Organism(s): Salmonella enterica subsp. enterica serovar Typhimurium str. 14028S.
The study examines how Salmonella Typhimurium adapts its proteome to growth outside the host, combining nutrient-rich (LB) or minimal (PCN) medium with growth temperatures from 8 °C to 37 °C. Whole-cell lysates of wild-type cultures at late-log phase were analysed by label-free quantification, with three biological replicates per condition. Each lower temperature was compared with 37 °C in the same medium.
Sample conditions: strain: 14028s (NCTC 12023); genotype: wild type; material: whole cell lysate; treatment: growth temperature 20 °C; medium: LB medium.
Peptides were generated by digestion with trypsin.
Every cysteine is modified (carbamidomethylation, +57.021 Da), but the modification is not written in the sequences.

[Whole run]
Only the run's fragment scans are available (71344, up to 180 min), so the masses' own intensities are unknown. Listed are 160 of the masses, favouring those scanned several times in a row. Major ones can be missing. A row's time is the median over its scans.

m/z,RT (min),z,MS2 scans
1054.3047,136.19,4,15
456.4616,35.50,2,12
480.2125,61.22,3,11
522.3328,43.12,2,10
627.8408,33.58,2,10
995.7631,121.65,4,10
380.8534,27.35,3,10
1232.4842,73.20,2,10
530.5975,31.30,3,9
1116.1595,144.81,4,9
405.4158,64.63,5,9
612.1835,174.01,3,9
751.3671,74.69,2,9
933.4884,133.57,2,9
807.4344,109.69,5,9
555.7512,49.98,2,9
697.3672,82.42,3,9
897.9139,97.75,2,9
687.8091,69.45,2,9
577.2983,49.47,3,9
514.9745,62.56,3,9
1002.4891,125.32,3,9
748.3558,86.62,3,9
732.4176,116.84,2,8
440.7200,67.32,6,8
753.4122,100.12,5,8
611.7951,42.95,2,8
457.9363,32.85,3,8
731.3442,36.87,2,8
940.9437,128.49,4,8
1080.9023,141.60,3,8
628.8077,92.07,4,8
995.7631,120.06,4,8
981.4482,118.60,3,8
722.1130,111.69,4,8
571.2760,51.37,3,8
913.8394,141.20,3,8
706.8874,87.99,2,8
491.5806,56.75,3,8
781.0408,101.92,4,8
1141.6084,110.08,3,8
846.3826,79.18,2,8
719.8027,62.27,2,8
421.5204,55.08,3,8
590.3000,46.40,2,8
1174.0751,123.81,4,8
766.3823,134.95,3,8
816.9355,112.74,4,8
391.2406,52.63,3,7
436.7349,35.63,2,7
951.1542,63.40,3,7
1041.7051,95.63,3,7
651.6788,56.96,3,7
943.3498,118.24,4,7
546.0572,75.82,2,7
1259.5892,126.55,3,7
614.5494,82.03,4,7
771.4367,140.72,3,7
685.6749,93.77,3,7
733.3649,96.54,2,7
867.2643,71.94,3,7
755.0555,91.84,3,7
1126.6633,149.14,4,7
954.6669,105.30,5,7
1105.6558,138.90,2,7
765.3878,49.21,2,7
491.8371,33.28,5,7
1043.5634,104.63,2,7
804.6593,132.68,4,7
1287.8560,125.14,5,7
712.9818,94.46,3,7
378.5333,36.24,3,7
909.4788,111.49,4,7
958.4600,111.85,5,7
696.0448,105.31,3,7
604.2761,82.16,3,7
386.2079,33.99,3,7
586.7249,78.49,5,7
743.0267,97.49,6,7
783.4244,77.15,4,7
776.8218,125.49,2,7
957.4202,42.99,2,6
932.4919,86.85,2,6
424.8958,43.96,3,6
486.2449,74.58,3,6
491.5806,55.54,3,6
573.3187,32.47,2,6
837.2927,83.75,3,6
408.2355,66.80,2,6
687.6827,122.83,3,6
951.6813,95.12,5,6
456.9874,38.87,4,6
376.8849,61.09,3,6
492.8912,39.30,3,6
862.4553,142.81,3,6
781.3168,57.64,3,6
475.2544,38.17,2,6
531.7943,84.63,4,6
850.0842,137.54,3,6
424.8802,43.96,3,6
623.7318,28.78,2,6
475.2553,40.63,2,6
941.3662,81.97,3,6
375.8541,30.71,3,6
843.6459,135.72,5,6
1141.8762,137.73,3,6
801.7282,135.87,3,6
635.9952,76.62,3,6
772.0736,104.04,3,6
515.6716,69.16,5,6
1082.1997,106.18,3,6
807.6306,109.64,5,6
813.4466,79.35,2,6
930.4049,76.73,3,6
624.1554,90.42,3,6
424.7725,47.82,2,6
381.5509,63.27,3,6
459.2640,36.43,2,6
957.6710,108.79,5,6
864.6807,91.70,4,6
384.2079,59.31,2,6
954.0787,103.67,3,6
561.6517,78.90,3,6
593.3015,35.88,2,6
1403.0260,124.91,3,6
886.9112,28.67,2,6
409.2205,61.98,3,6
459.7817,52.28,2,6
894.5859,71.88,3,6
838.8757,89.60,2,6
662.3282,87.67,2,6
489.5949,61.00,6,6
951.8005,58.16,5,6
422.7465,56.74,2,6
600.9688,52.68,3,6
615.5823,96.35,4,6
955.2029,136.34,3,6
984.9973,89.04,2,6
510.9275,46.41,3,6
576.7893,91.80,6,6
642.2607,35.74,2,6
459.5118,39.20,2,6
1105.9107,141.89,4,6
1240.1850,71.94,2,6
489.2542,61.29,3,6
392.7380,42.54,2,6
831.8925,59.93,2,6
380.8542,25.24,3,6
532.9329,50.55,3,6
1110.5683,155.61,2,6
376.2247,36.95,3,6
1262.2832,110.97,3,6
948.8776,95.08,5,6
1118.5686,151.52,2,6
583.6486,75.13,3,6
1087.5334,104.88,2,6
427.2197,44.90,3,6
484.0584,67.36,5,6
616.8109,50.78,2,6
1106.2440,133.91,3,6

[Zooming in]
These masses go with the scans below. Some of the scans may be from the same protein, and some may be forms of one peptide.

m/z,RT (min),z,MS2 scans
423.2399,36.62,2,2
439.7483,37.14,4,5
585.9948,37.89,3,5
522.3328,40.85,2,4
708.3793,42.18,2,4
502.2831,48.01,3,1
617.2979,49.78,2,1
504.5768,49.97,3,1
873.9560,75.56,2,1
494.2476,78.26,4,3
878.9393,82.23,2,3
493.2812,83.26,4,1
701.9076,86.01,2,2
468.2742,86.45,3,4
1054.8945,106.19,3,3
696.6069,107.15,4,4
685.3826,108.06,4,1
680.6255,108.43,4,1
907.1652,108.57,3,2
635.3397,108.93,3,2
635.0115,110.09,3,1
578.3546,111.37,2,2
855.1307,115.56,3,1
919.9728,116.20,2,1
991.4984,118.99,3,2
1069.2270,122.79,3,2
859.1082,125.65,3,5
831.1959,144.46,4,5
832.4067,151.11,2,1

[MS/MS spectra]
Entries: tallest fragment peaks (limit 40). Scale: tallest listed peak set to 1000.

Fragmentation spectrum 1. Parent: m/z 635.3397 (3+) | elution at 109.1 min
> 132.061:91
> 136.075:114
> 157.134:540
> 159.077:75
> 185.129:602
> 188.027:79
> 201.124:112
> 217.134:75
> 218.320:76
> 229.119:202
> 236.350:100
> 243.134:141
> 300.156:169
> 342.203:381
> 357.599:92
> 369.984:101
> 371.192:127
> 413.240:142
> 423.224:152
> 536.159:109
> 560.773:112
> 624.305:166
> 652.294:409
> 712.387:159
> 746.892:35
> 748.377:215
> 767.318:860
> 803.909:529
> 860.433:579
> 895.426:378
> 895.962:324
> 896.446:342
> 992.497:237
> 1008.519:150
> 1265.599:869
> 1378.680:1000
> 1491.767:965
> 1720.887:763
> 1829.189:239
Peptide candidates:
1. LALDLLEQIKN[+0.9840]GGDFEK 99%
Peak labels: 157.134 is a2, 185.129 is b2, 201.124 is LD-CO internal, 229.119 is LD internal, 243.134 is LE internal, 300.156 is ALD internal, 342.203 is LDL internal, 371.192 is LEQ internal, 413.240 is b4, 423.224 is y3, 624.305 is y11-H2O++, 652.294 is y6, 767.318 is y7, 803.909 is y14++, 895.426 is y8, 895.962 is y16++, 1265.599 is y11, 1378.680 is y12, 1491.767 is y13

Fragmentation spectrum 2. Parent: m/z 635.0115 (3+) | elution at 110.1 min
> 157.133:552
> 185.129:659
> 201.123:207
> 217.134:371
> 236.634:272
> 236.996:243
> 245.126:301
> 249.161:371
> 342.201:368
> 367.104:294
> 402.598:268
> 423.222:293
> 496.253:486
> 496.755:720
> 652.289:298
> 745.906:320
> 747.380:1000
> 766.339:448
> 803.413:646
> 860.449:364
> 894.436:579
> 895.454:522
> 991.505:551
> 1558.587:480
Compared with scan 1, the neutral mass is about 0.98 Da lighter. Recurring here: that scan's b2, y3 and y6. Moved by the same mass, divided by the ion's charge: scan 1's y7 to 766.339, y8 to 894.436, y14++ to 803.413, y16++ to 895.454.
Peptide candidates:
1. LALDLLEQIKNGGDFEK 99%
Peak labels: 157.133 is a2, 185.129 is b2, 342.201 is LDL internal, 423.222 is y3, 652.289 is y6, 745.906 is y13++, 766.339 is y7, 803.413 is y14++, 894.436 is y8, 895.454 is y16++

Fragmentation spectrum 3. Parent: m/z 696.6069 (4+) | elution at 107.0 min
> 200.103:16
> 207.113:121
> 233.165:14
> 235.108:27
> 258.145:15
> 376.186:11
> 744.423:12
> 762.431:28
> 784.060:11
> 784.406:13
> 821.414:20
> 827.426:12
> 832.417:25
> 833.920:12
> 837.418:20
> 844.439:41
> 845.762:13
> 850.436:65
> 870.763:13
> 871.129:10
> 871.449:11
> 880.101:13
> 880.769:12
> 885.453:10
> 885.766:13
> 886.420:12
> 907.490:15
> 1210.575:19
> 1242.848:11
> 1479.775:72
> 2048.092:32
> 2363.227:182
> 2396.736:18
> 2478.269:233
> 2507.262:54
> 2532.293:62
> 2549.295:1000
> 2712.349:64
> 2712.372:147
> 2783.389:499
Peptide candidates:
1. AYADTVDRLLGEERPFRFIEEEK 90%
Peak labels: 207.113 is a2, 235.108 is b2, 258.145 is y2-H2O, 850.436 is y21+++, 1479.775 is y11, 2048.092 is y16, 2363.227 is y19, 2478.269 is y20, 2532.293 is y21-NH3, 2549.295 is y21, 2712.372 is y22, 2783.389 is precursor

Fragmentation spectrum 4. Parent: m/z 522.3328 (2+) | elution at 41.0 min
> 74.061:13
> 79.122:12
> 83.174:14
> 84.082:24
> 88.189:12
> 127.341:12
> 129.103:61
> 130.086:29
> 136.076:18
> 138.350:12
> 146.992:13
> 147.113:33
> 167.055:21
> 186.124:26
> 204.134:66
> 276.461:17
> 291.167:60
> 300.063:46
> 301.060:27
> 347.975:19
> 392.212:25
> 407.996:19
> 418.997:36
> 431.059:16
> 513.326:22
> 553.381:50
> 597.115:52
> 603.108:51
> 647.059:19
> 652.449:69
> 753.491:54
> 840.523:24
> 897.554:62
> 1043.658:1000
Peptide candidates:
1. ARIIVVTSGK 99%
Peak labels: 74.061 is Imm-T, 84.082 is Imm-K-NH3, 129.103 is y1-H2O, 130.086 is y1-NH3, 147.113 is y1, 186.124 is y2-H2O, 204.134 is y2, 291.167 is y3, 392.212 is y4, 513.326 is precursor-H2O++, 553.381 is b5, 652.449 is b6, 753.491 is b7, 840.523 is b8, 897.554 is b9, 1043.658 is precursor

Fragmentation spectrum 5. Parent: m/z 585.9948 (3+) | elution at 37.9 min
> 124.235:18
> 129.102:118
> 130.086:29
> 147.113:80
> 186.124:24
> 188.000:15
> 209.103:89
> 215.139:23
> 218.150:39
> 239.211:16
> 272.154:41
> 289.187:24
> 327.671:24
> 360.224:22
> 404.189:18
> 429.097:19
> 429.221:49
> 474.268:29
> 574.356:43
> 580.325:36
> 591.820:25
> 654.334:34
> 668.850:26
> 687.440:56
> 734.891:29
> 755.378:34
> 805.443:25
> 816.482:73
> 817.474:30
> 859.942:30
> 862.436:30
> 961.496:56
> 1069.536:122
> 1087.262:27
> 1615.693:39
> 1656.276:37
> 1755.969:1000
Peptide candidates:
1. TGRNPQTGKEITIAAAK 99%
Peak labels: 129.102 is y1-H2O, 130.086 is y1-NH3, 147.113 is y1, 218.150 is y2, 289.187 is y3, 327.671 is b6++, 360.224 is y4, 429.221 is b4, 574.356 is y6, 580.325 is precursor-NH3+++, 591.820 is b11++, 654.334 is b6, 687.440 is y7, 755.378 is b7, 805.443 is b16++, 816.482 is y8, 1069.536 is b10, 1755.969 is precursor

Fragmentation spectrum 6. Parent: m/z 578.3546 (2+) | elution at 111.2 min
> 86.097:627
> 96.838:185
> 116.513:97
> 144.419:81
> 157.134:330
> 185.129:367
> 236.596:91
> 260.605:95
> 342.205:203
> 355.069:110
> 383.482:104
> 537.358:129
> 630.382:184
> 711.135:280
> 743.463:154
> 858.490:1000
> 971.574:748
Relative to scan 1, this peptide measures about 748.30 Da lighter. Recurring here: scan 1's b2. Moved by the same mass: scan 1's y12 to 630.382 (y5 here), y13 to 743.463 (y6 here).
Peptide candidates:
1. LALDLLEQIK 90%
Peak labels: 86.097 is Imm-L/I, 157.134 is a2, 185.129 is b2, 630.382 is y5, 743.463 is y6, 858.490 is y7, 971.574 is y8

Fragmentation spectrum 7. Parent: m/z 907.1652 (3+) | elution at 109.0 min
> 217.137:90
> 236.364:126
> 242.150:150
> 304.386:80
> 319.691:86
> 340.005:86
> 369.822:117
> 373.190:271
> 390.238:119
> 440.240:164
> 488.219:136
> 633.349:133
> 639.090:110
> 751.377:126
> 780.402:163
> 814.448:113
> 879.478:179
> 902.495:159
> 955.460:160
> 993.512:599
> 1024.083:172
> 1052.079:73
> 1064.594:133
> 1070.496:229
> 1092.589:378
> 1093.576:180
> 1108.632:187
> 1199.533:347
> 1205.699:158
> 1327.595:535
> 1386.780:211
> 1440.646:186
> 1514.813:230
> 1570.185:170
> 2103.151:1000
Peptide candidates:
1. RVVYDFVNVIQGDATLNQALIKDK 90%
Peak labels: 390.238 is y3, 440.240 is b7++, 780.402 is b6, 814.448 is y15++, 879.478 is b7, 993.512 is b8, 1064.594 is a9, 1092.589 is b9, 1386.780 is y13, 1514.813 is y14
Probably co-isolated: MLQLQEDGFSVNFER (2+, m/z 906.93): 373.190 is b3, 751.377 is y6, 955.460 is y8, 1070.496 is y9, 1199.533 is y10, 1327.595 is y11

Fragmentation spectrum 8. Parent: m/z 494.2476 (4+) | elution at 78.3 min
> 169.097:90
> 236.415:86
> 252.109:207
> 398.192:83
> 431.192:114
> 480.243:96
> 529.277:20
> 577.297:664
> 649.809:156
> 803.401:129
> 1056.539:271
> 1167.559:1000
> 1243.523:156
Peptide candidates:
1. GGHLGEFRQGQMVPAFDK 90%
Peak labels: 169.097 is PA internal, 252.109 is b3, 431.192 is PAFD internal, 480.243 is y4, 577.297 is y5, 649.809 is b12++, 1167.559 is b11

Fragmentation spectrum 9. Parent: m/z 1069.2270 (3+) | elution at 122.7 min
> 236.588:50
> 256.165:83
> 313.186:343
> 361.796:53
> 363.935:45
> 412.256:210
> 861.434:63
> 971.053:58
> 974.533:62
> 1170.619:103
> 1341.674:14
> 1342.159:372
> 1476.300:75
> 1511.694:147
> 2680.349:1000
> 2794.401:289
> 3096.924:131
Peptide candidates:
1. [+43.0058]-LVGVIPEDQSVLRASNQGEPVILDATADAGK 40%
2. none of these 60%
Peak labels: 256.165 is b2, 313.186 is b3, 412.256 is b4, 861.434 is y9, 974.533 is y10, 1170.619 is y12, 2794.401 is y27

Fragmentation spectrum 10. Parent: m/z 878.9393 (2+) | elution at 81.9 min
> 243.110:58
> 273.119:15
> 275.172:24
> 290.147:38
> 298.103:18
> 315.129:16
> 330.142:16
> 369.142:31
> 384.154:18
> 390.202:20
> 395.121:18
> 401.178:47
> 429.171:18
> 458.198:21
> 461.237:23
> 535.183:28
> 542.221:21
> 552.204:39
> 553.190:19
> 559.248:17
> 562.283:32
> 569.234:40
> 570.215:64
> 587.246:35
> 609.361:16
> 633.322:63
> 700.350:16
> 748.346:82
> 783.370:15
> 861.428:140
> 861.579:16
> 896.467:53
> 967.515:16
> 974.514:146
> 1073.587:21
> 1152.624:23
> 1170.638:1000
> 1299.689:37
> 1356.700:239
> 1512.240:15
Peptide candidates:
1. ASNQGEPVILDATADAGK 99%
Peak labels: 243.110 is NQ internal, 273.119 is b3, 275.172 is y3, 315.129 is QGE internal, 330.142 is SNQ internal, 384.154 is b4-NH3, 390.202 is y4, 401.178 is b4, 429.171 is NQGE internal, 458.198 is b5, 461.237 is y5, 559.248 is a6, 562.283 is y6, 569.234 is b6-H2O, 570.215 is b6-NH3, 587.246 is b6, 609.361 is PVILDA internal, 633.322 is y7, 748.346 is y8, 783.370 is b8, 861.428 is y9, 974.514 is y10, 1073.587 is y11, 1152.624 is y12-H2O, 1170.638 is y12, 1299.689 is y13, 1356.700 is y14

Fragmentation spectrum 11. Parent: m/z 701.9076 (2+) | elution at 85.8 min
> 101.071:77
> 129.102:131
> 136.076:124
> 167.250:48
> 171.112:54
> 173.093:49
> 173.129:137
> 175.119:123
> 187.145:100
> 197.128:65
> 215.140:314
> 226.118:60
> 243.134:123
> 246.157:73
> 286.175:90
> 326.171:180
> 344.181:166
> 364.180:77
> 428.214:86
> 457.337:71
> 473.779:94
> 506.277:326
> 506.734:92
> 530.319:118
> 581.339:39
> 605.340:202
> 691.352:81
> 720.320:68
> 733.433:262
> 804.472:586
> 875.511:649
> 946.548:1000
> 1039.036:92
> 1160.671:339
Peptide candidates:
1. EITIAAAKVPSFR 99%
Peak labels: 175.119 is y1, 197.128 is VP internal, 215.140 is a2, 243.134 is b2, 286.175 is TIA internal, 326.171 is b3-H2O, 344.181 is b3, 473.779 is y9++, 506.277 is y4, 530.319 is y10++, 605.340 is y5, 733.433 is y6, 804.472 is y7, 875.511 is y8, 946.548 is y9, 1160.671 is y11

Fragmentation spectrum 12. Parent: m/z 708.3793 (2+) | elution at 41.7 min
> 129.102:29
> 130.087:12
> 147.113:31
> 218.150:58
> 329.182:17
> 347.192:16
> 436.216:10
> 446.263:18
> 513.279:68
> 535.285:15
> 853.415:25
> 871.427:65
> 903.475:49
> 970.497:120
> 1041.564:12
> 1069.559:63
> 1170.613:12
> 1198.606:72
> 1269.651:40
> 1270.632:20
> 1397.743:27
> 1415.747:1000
Peptide candidates:
1. KLEDEANRLAEK 45%
2. KLEDEANRLEAK 5%
3. none of these 50%
Peak labels, taking the likeliest candidate: 129.102 is y1-H2O, 130.087 is y1-NH3, 147.113 is y1, 329.182 is y3-H2O, 347.192 is y3, 535.285 is b9++, 1041.564 is a9, 1069.559 is b9, 1269.651 is b11, 1270.632 is y11-NH3, 1415.747 is precursor

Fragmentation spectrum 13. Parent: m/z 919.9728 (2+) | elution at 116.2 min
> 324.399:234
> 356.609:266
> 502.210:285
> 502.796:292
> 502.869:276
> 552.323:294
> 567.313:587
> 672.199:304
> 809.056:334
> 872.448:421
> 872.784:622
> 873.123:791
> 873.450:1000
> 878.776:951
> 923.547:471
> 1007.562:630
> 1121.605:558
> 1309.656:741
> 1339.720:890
Peptide candidates:
1. EVAAEFANPVMLYSIGK 90%
Peak labels: 567.313 is y5, 1007.562 is y9, 1121.605 is y10, 1339.720 is y12

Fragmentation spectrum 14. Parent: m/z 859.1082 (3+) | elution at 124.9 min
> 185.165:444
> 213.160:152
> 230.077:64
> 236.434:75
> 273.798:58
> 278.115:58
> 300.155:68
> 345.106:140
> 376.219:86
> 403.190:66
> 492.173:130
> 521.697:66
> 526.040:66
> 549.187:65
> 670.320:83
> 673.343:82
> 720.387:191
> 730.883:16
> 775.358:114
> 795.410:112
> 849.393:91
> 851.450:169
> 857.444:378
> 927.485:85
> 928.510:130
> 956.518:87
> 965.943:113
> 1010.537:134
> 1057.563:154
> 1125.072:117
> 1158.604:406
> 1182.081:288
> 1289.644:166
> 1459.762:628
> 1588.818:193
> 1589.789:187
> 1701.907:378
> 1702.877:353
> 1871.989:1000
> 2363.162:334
Peptide candidates:
1. VINDNFGIIEGLMTTVHATTATQK picked at isotope +1 90%
Peak labels: 185.165 is a2, 213.160 is b2, 230.077 is ND internal, 300.155 is IEG internal, 376.219 is y3, 720.387 is y7, 851.450 is y16++, 857.444 is y8, 927.485 is y18-H2O++, 956.518 is y9, 1057.563 is y10, 1158.604 is y11, 1289.644 is y12, 1459.762 is y14, 1588.818 is y15, 1701.907 is y16, 1871.989 is y18

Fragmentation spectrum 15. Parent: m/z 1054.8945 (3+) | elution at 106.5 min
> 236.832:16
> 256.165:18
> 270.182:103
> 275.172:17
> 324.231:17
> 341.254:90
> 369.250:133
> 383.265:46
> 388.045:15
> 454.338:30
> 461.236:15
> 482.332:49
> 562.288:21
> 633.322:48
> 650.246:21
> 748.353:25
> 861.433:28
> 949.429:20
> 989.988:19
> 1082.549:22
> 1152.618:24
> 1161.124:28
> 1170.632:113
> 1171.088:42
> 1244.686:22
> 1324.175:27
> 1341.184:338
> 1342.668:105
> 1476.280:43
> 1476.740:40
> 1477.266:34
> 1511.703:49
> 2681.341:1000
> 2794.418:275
Relative to scan 10, this peptide measures about 1405.80 Da heavier. The peaks in common include scan 10's y3, y5, y6, y7, y8, y9 and y12.
Peptide candidates:
1. LVGVIPEDQSVLRASNQGEPVILDATADAGK 90%
Peak labels: 256.165 is VGV internal, 270.182 is b3, 275.172 is y3, 341.254 is a4, 369.250 is b4, 454.338 is a5, 461.236 is y5, 482.332 is b5, 562.288 is y6, 633.322 is y7, 748.353 is y8, 861.433 is y9, 1152.618 is y12-H2O, 1170.632 is y12, 1341.184 is y26++, 2681.341 is y26, 2794.418 is y27

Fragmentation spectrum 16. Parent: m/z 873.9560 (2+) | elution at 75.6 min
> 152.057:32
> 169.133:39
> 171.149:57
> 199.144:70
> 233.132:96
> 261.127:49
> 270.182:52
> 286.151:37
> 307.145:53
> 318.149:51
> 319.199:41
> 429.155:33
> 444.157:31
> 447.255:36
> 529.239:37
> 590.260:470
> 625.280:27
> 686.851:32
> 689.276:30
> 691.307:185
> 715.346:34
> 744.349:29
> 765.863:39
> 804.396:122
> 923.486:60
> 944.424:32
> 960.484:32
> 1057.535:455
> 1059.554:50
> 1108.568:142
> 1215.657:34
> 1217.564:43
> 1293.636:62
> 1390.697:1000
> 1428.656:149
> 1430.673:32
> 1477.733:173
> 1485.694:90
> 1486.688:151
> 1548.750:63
Peptide candidates:
1. VVASPGQGQSFEIQATK 99%
Peak labels: 171.149 is a2, 199.144 is b2, 270.182 is b3, 319.199 is y3, 447.255 is y4, 686.851 is y13-H2O++, 923.486 is y8, 1108.568 is y10, 1293.636 is y12, 1390.697 is y13, 1477.733 is y14, 1548.750 is y15

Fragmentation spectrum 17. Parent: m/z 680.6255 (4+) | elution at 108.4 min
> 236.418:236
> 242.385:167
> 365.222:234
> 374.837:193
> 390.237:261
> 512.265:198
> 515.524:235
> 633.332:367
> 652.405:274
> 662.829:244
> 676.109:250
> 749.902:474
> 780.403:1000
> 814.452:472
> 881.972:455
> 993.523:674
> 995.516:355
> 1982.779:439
The same neutral mass as scan 7, at another charge. The peaks in common include that scan's b6, b8, y3 and y15++.
Peptide candidates:
1. RVVYDFVNVIQGDATLNQALIKDK 60%
2. none of these 40%
Peak labels: 390.237 is y3, 633.332 is b5, 676.109 is precursor-H2O++++, 780.403 is b6, 814.452 is y15++, 993.523 is b8

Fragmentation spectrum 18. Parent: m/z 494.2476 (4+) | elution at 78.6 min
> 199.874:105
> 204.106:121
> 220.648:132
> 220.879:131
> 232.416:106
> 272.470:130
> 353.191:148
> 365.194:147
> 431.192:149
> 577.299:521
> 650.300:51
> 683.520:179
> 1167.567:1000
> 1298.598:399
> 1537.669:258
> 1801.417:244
Peptide candidates:
1. GGHLGEFRQGQMVPAFDK 60%
2. none of these 40%
Peak labels: 365.194 is b4, 431.192 is PAFD internal, 577.299 is y5, 1167.567 is b11, 1298.598 is b12

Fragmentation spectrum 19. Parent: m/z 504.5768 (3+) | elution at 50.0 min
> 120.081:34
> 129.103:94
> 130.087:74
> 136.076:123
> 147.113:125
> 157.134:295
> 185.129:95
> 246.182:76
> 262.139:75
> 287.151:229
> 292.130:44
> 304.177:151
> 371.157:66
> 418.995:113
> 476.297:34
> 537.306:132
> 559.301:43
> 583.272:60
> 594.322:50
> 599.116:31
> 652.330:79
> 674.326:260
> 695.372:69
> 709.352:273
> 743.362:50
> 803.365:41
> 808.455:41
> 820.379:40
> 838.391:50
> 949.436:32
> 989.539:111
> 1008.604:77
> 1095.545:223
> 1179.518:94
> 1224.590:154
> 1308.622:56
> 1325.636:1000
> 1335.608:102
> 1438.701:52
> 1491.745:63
Peptide candidates:
1. FRPGTDEGDYQVK 99%
Peak labels: 120.081 is Imm-F, 129.103 is y1-H2O, 130.087 is y1-NH3, 136.076 is Imm-Y, 147.113 is y1, 246.182 is y2, 287.151 is b2-NH3, 304.177 is b2, 371.157 is PGTD internal, 537.306 is y4, 559.301 is b5, 652.330 is y5, 674.326 is b6, 709.352 is y6, 803.365 is b7, 820.379 is y7-H2O, 838.391 is y7
Probably co-isolated: ALTELRQDGTYDK (3+, m/z 503.92): 185.129 is b2, 262.139 is y2, 583.272 is y5, 1095.545 is y9, 1224.590 is y10, 1325.636 is y11

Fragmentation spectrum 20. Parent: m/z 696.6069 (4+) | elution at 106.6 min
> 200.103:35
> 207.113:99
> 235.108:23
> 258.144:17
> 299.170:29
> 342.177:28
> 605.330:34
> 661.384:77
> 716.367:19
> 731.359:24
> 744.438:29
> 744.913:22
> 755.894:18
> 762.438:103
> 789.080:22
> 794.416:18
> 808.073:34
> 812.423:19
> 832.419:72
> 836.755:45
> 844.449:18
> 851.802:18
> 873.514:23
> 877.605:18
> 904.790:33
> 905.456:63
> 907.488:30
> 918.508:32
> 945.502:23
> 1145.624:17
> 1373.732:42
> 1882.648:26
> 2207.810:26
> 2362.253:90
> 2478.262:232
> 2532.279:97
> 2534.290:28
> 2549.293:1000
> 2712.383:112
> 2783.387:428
Same precursor as scan 3 and at about the same time. Shared peaks include scan 3's b2, y20, y21 and y22.
Peptide candidates:
1. AYADTVDRLLGEERPFRFIEEEK 60%
2. none of these 40%
Peak labels: 207.113 is a2, 235.108 is b2, 258.144 is y2-H2O, 661.384 is PFRFI internal, 836.755 is b21+++, 904.790 is y22+++, 2478.262 is y20, 2532.279 is y21-NH3, 2549.293 is y21, 2712.383 is y22, 2783.387 is precursor

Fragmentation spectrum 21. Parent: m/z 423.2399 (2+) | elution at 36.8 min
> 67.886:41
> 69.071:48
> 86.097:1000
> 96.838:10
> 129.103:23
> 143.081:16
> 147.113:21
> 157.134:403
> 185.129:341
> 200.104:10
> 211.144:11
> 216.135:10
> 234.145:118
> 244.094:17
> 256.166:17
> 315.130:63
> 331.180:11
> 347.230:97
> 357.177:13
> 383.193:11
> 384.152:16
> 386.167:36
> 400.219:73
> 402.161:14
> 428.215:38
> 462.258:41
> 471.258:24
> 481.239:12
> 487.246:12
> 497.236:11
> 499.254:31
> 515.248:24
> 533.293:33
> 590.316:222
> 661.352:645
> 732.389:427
Peptide candidates:
1. IAAGADISK 99%
Peak labels: 86.097 is Imm-L/I, 129.103 is y1-H2O, 143.081 is AA internal, 147.113 is y1, 157.134 is a2, 185.129 is b2, 200.104 is AAG internal, 216.135 is y2-H2O, 234.145 is y2, 244.094 is GAD internal, 256.166 is b3, 315.130 is AGAD internal, 331.180 is y7++, 347.230 is y3, 357.177 is GADI internal, 462.258 is y4, 471.258 is a6, 481.239 is b6-H2O, 499.254 is b6, 533.293 is y5, 590.316 is y6, 661.352 is y7, 732.389 is y8

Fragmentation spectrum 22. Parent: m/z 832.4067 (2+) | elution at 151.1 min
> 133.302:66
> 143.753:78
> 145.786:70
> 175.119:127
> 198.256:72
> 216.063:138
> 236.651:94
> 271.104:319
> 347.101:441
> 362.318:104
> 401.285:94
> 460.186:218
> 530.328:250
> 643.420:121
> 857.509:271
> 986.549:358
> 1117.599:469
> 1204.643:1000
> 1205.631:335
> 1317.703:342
Peptide candidates:
1. [+43.0058]-GDMLSMEDVLEILR 90%
Peak labels: 175.119 is y1, 216.063 is b2, 347.101 is b3, 401.285 is y3, 460.186 is b4, 530.328 is y4, 643.420 is y5, 857.509 is y7, 986.549 is y8, 1117.599 is y9, 1204.643 is y10, 1317.703 is y11

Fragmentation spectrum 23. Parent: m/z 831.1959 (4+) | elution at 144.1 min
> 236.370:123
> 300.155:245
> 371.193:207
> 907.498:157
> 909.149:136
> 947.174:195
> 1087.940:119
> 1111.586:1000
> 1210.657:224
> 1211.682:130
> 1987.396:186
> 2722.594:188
Peptide candidates:
1. ALDAIIASVTESLKEGDDVALVGFGTFAVKER 60%
2. none of these 40%
Peak labels: 300.155 is b3, 371.193 is b4, 907.498 is y8, 909.149 is y26+++, 1111.586 is y10, 1210.657 is y11

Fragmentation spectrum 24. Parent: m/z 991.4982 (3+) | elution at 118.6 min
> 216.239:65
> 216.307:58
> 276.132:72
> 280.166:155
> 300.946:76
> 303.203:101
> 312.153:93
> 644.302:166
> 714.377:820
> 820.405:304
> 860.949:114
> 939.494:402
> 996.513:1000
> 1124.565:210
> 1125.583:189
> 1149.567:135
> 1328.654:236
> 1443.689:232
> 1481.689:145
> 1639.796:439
Peptide candidates: none found

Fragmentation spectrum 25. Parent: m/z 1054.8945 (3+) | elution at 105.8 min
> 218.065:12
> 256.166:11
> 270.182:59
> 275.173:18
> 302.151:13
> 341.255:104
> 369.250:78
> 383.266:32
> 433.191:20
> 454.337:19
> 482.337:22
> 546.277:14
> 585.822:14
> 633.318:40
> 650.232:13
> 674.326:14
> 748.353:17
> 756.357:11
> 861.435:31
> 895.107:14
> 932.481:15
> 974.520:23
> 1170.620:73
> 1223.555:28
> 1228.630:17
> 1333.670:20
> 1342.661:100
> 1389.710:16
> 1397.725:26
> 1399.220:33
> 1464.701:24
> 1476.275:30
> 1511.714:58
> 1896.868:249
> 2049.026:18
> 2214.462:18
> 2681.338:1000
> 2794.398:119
The same precursor as scan 15. Recurring here: scan 15's b5, y3, y7, y8, y9, y12, y26 and y27.
Peptide candidates:
1. LVGVIPEDQSVLRASNQGEPVILDATADAGK 90%
Peak labels: 256.166 is VGV internal, 270.182 is b3, 275.173 is y3, 341.255 is a4, 369.250 is b4, 454.337 is a5, 482.337 is b5, 585.822 is y12++, 633.318 is y7, 748.353 is y8, 861.435 is y9, 932.481 is b18++, 974.520 is y10, 1170.620 is y12, 1397.725 is y27++, 2681.338 is y26, 2794.398 is y27

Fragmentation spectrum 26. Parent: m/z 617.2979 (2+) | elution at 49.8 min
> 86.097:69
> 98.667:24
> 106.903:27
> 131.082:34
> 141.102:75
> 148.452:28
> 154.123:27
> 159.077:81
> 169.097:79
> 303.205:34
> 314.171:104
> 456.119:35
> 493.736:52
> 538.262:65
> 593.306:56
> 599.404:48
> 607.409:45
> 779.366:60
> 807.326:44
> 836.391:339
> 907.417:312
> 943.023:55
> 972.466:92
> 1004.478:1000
Peptide candidates:
1. SAAPAGGEAFEAR 99%
Peak labels: 131.082 is a2, 141.102 is AP-CO internal, 159.077 is b2, 169.097 is AP internal, 493.736 is y10-H2O++, 538.262 is y11++, 593.306 is y5, 779.366 is y7, 836.391 is y8, 907.417 is y9, 1004.478 is y10

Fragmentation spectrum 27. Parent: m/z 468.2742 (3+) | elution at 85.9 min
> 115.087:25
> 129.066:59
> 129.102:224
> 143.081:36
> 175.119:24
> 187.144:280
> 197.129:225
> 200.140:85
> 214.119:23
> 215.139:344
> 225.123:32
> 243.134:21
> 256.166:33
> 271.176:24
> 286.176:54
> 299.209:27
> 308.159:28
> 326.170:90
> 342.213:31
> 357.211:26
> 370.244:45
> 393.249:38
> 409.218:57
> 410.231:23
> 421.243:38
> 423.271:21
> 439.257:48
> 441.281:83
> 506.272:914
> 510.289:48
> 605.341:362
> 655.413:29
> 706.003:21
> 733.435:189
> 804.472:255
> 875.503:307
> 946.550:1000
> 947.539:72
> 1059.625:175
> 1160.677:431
Same neutral mass as scan 11, at another charge and at about the same time. Shared peaks include that scan's y1, y4, y5, y6, y7, y8, y9 and y11.
Peptide candidates:
1. EITIAAAKVPSFR 99%
Peak labels: 115.087 is AA-CO internal, 143.081 is AA internal, 175.119 is y1, 197.129 is VP internal, 200.140 is AK internal, 214.119 is AAA internal, 215.139 is a2, 225.123 is b2-H2O, 243.134 is b2, 256.166 is IAA internal, 271.176 is AAK internal, 286.176 is TIA internal, 299.209 is AKV internal, 326.170 is b3-H2O, 342.213 is AAAK internal, 357.211 is TIAA internal, 370.244 is AAKV internal, 409.218 is y3, 439.257 is b4-H2O, 506.272 is y4, 510.289 is b5-H2O, 605.341 is y5, 733.435 is y6, 804.472 is y7, 875.503 is y8, 946.550 is y9, 1059.625 is y10, 1160.677 is y11

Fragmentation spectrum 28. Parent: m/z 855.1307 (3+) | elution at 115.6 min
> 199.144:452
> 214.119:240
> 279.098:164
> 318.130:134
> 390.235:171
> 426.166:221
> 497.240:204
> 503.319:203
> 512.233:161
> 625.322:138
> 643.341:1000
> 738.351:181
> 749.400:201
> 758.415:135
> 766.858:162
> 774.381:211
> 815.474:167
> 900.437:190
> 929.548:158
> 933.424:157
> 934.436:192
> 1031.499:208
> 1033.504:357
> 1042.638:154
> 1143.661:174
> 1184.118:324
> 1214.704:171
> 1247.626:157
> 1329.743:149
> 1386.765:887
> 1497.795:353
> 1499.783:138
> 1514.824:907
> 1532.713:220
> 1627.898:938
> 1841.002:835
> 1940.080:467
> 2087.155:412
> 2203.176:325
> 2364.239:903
Compared with scan 7, the neutral mass is about 156.10 Da lighter. Shared peaks include scan 7's y3, y13 and y14.
Peptide candidates:
1. VVYDFVNVIQGDATLNQALIKDK 99%
Peak labels: 199.144 is b2, 214.119 is VN internal, 279.098 is YD internal, 390.235 is y3, 426.166 is YDF internal, 503.319 is y4, 749.400 is y14-NH3++, 929.548 is y8, 1042.638 is y9, 1143.661 is y10, 1214.704 is y11, 1329.743 is y12, 1386.765 is y13, 1497.795 is y14-NH3, 1514.824 is y14, 1627.898 is y15, 1841.002 is y17, 1940.080 is y18, 2087.155 is y19

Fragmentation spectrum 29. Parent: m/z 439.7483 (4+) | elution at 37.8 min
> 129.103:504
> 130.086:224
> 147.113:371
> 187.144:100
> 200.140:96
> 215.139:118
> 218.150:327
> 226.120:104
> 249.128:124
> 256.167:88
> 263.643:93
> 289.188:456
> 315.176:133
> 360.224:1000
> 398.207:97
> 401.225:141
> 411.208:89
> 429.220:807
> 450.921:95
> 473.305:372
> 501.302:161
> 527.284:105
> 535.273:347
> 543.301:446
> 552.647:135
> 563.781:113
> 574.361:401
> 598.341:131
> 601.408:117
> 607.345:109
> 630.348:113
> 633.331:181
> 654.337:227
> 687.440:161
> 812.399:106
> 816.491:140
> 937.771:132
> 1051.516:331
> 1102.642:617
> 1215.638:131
Same neutral mass as scan 5, at another charge and at about the same time. Recurring here: that scan's b6, y1, y2, y3, y4, y6, y7 and y8.
Peptide candidates:
1. TGRNPQTGKEITIAAAK 99%
Peak labels: 129.103 is y1-H2O, 130.086 is y1-NH3, 147.113 is y1, 187.144 is IT-CO internal, 200.140 is y2-H2O, 215.139 is IT internal, 218.150 is y2, 226.120 is PQ internal, 256.167 is IAA internal, 263.643 is b5++, 289.188 is y3, 315.176 is b3, 360.224 is y4, 401.225 is a4, 411.208 is b4-H2O, 429.220 is b4, 473.305 is y5, 501.302 is y10++, 535.273 is b10++, 574.361 is y6, 607.345 is y12-NH3++, 633.331 is b12-H2O++, 654.337 is b6, 687.440 is y7, 812.399 is b8, 816.491 is y8, 1051.516 is b10-H2O, 1102.642 is y11

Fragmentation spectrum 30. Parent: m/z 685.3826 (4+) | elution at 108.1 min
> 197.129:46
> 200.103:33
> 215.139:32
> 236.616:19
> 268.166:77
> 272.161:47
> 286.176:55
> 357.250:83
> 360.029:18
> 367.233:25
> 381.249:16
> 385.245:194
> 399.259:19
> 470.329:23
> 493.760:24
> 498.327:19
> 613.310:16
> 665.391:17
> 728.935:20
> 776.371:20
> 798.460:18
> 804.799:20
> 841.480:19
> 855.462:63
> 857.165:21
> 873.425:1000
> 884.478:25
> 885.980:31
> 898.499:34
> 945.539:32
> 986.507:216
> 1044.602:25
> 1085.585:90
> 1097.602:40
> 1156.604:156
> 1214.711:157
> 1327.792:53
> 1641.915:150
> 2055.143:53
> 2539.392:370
Peptide candidates:
1. AQEVRLTGLEGEQLGIVSLREALEK 90%
Peak labels: 200.103 is b2, 272.161 is LTG internal, 798.460 is b7, 841.480 is y7-NH3, 855.462 is b8, 885.980 is y16++, 945.539 is y8, 1044.602 is y9, 1097.602 is b10, 1214.711 is y11, 1327.792 is y12, 1641.915 is y15, 2539.392 is y23
Probably co-isolated: ITAVIPYFGYAR (2+, m/z 685.88): 215.139 is b2, 286.176 is b3, 385.245 is b4, 498.327 is b5, 613.310 is y5, 776.371 is y6, 873.425 is y7, 986.507 is y8

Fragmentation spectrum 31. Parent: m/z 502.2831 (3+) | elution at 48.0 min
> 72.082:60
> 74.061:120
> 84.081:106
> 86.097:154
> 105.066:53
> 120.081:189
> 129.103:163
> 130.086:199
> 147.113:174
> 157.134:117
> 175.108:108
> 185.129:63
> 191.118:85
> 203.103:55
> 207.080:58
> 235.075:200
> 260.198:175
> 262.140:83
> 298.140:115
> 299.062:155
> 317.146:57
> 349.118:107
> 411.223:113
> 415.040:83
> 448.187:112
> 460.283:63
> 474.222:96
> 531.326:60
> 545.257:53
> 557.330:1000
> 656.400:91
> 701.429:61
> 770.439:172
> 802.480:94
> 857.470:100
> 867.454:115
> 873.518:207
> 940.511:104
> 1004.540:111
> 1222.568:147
Peptide candidates:
1. TTSSAAIATGLAQKGK 90%
Peak labels: 74.061 is y1++, 84.081 is Imm-K-NH3, 86.097 is Imm-L/I, 129.103 is y1-H2O, 130.086 is y1-NH3, 147.113 is y1, 175.108 is a2, 203.103 is b2, 262.140 is a3, 317.146 is SSAA internal, 460.283 is y4, 531.326 is y5, 701.429 is y7, 802.480 is y8, 873.518 is y9
Probably co-isolated: M[+15.9949]SNVPAELK (2+, m/z 502.76): 235.075 is b2, 260.198 is y2, 349.118 is b3, 448.187 is b4, 557.330 is y5, 656.400 is y6, 770.439 is y7, 857.470 is y8

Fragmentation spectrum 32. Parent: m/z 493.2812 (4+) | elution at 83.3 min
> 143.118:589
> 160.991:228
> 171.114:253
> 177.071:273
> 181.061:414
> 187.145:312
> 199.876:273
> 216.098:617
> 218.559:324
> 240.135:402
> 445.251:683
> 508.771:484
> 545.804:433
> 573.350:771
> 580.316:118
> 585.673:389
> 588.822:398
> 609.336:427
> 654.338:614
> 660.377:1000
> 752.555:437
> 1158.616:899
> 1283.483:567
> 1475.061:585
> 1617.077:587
Peptide candidates:
1. SQLIEKIAAGADISKAAAGR 90%
Peak labels: 216.098 is b2, 445.251 is y5, 508.771 is y11++, 573.350 is y6, 585.673 is y18+++, 660.377 is y7, 1158.616 is y13

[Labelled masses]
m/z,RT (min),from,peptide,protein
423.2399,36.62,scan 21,IAAGADISK,hupB
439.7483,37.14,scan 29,TGRNPQTGKEITIAAAK,hupB
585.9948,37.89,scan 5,TGRNPQTGKEITIAAAK,hupB
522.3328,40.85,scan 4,ARIIVVTSGK,minD
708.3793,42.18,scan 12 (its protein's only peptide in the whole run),KLEDEANRLAEK (only a guess),"MobA/MobL protein domain-containing protein (A0A711VGR3), if the peptide is right (rests on one peptide)"
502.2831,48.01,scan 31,TTSSAAIATGLAQKGK,minD
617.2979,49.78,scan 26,SAAPAGGEAFEAR,cysS
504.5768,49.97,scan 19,FRPGTDEGDYQVK,infC
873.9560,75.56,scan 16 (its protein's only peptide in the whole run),VVASPGQGQSFEIQATK,asnS (rests on one peptide)
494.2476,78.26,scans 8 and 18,GGHLGEFRQGQMVPAFDK,ppiC
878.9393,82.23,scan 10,ASNQGEPVILDATADAGK,minD
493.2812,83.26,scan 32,SQLIEKIAAGADISKAAAGR,hupB
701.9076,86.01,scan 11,EITIAAAKVPSFR,hupB
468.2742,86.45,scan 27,EITIAAAKVPSFR,hupB
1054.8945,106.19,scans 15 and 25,LVGVIPEDQSVLRASNQGEPVILDATADAGK,minD
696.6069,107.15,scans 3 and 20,AYADTVDRLLGEERPFRFIEEEK,minD
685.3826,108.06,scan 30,AQEVRLTGLEGEQLGIVSLREALEK,infC
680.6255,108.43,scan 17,RVVYDFVNVIQGDATLNQALIKDK (uncertain),"minD, if the peptide is right"
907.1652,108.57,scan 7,RVVYDFVNVIQGDATLNQALIKDK,minD
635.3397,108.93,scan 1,LALDLLEQIKN[+0.9840]GGDFEK,ppiC
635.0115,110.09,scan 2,LALDLLEQIKNGGDFEK,ppiC
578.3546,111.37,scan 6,LALDLLEQIK,ppiC
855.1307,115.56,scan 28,VVYDFVNVIQGDATLNQALIKDK,minD
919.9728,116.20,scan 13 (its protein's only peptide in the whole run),EVAAEFANPVMLYSIGK,cysD (rests on one peptide)
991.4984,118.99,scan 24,unknown,-
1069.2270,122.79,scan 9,[+43.0058]-LVGVIPEDQSVLRASNQGEPVILDATADAGK (only a guess),"minD, if the peptide is right"
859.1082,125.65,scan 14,VINDNFGIIEGLMTTVHATTATQK picked at isotope +1,gapA
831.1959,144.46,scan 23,ALDAIIASVTESLKEGDDVALVGFGTFAVKER (uncertain),"hupB, if the peptide is right"
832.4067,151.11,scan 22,[+43.0058]-GDMLSMEDVLEILR,minD

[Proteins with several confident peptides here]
- Scans 1, 2, 6 and 8: 3 peptides of Peptidyl-prolyl cis-trans isomerase C (ppiC, P0A265). These scans cover residues 17-33 and 47-64 of its 93 residues. Scan 18 may belong here too.
- Scans 3, 4, 7, 10, 15, 22, 25, 28 and 31: 8 peptides of Septum site-determining protein MinD (minD, A0A0F6B2B9). These scans cover residues 2-11, 17-32, 55-78, 191-204 and 207-260 of its 270 residues. Scans 9, 17 and 20 may belong here too.
- Scans 5, 11, 21, 27, 29 and 32: 4 peptides of DNA-binding protein HU-beta (hupB, P0A1R8). These scans cover residues 4-23 and 59-80 of its 90 residues. Scan 23 may belong here too.
- Scans 19 and 30: 2 peptides of Translation initiation factor IF-3 (infC, P33321). These scans cover residues 21-45 and 98-110 of its 180 residues.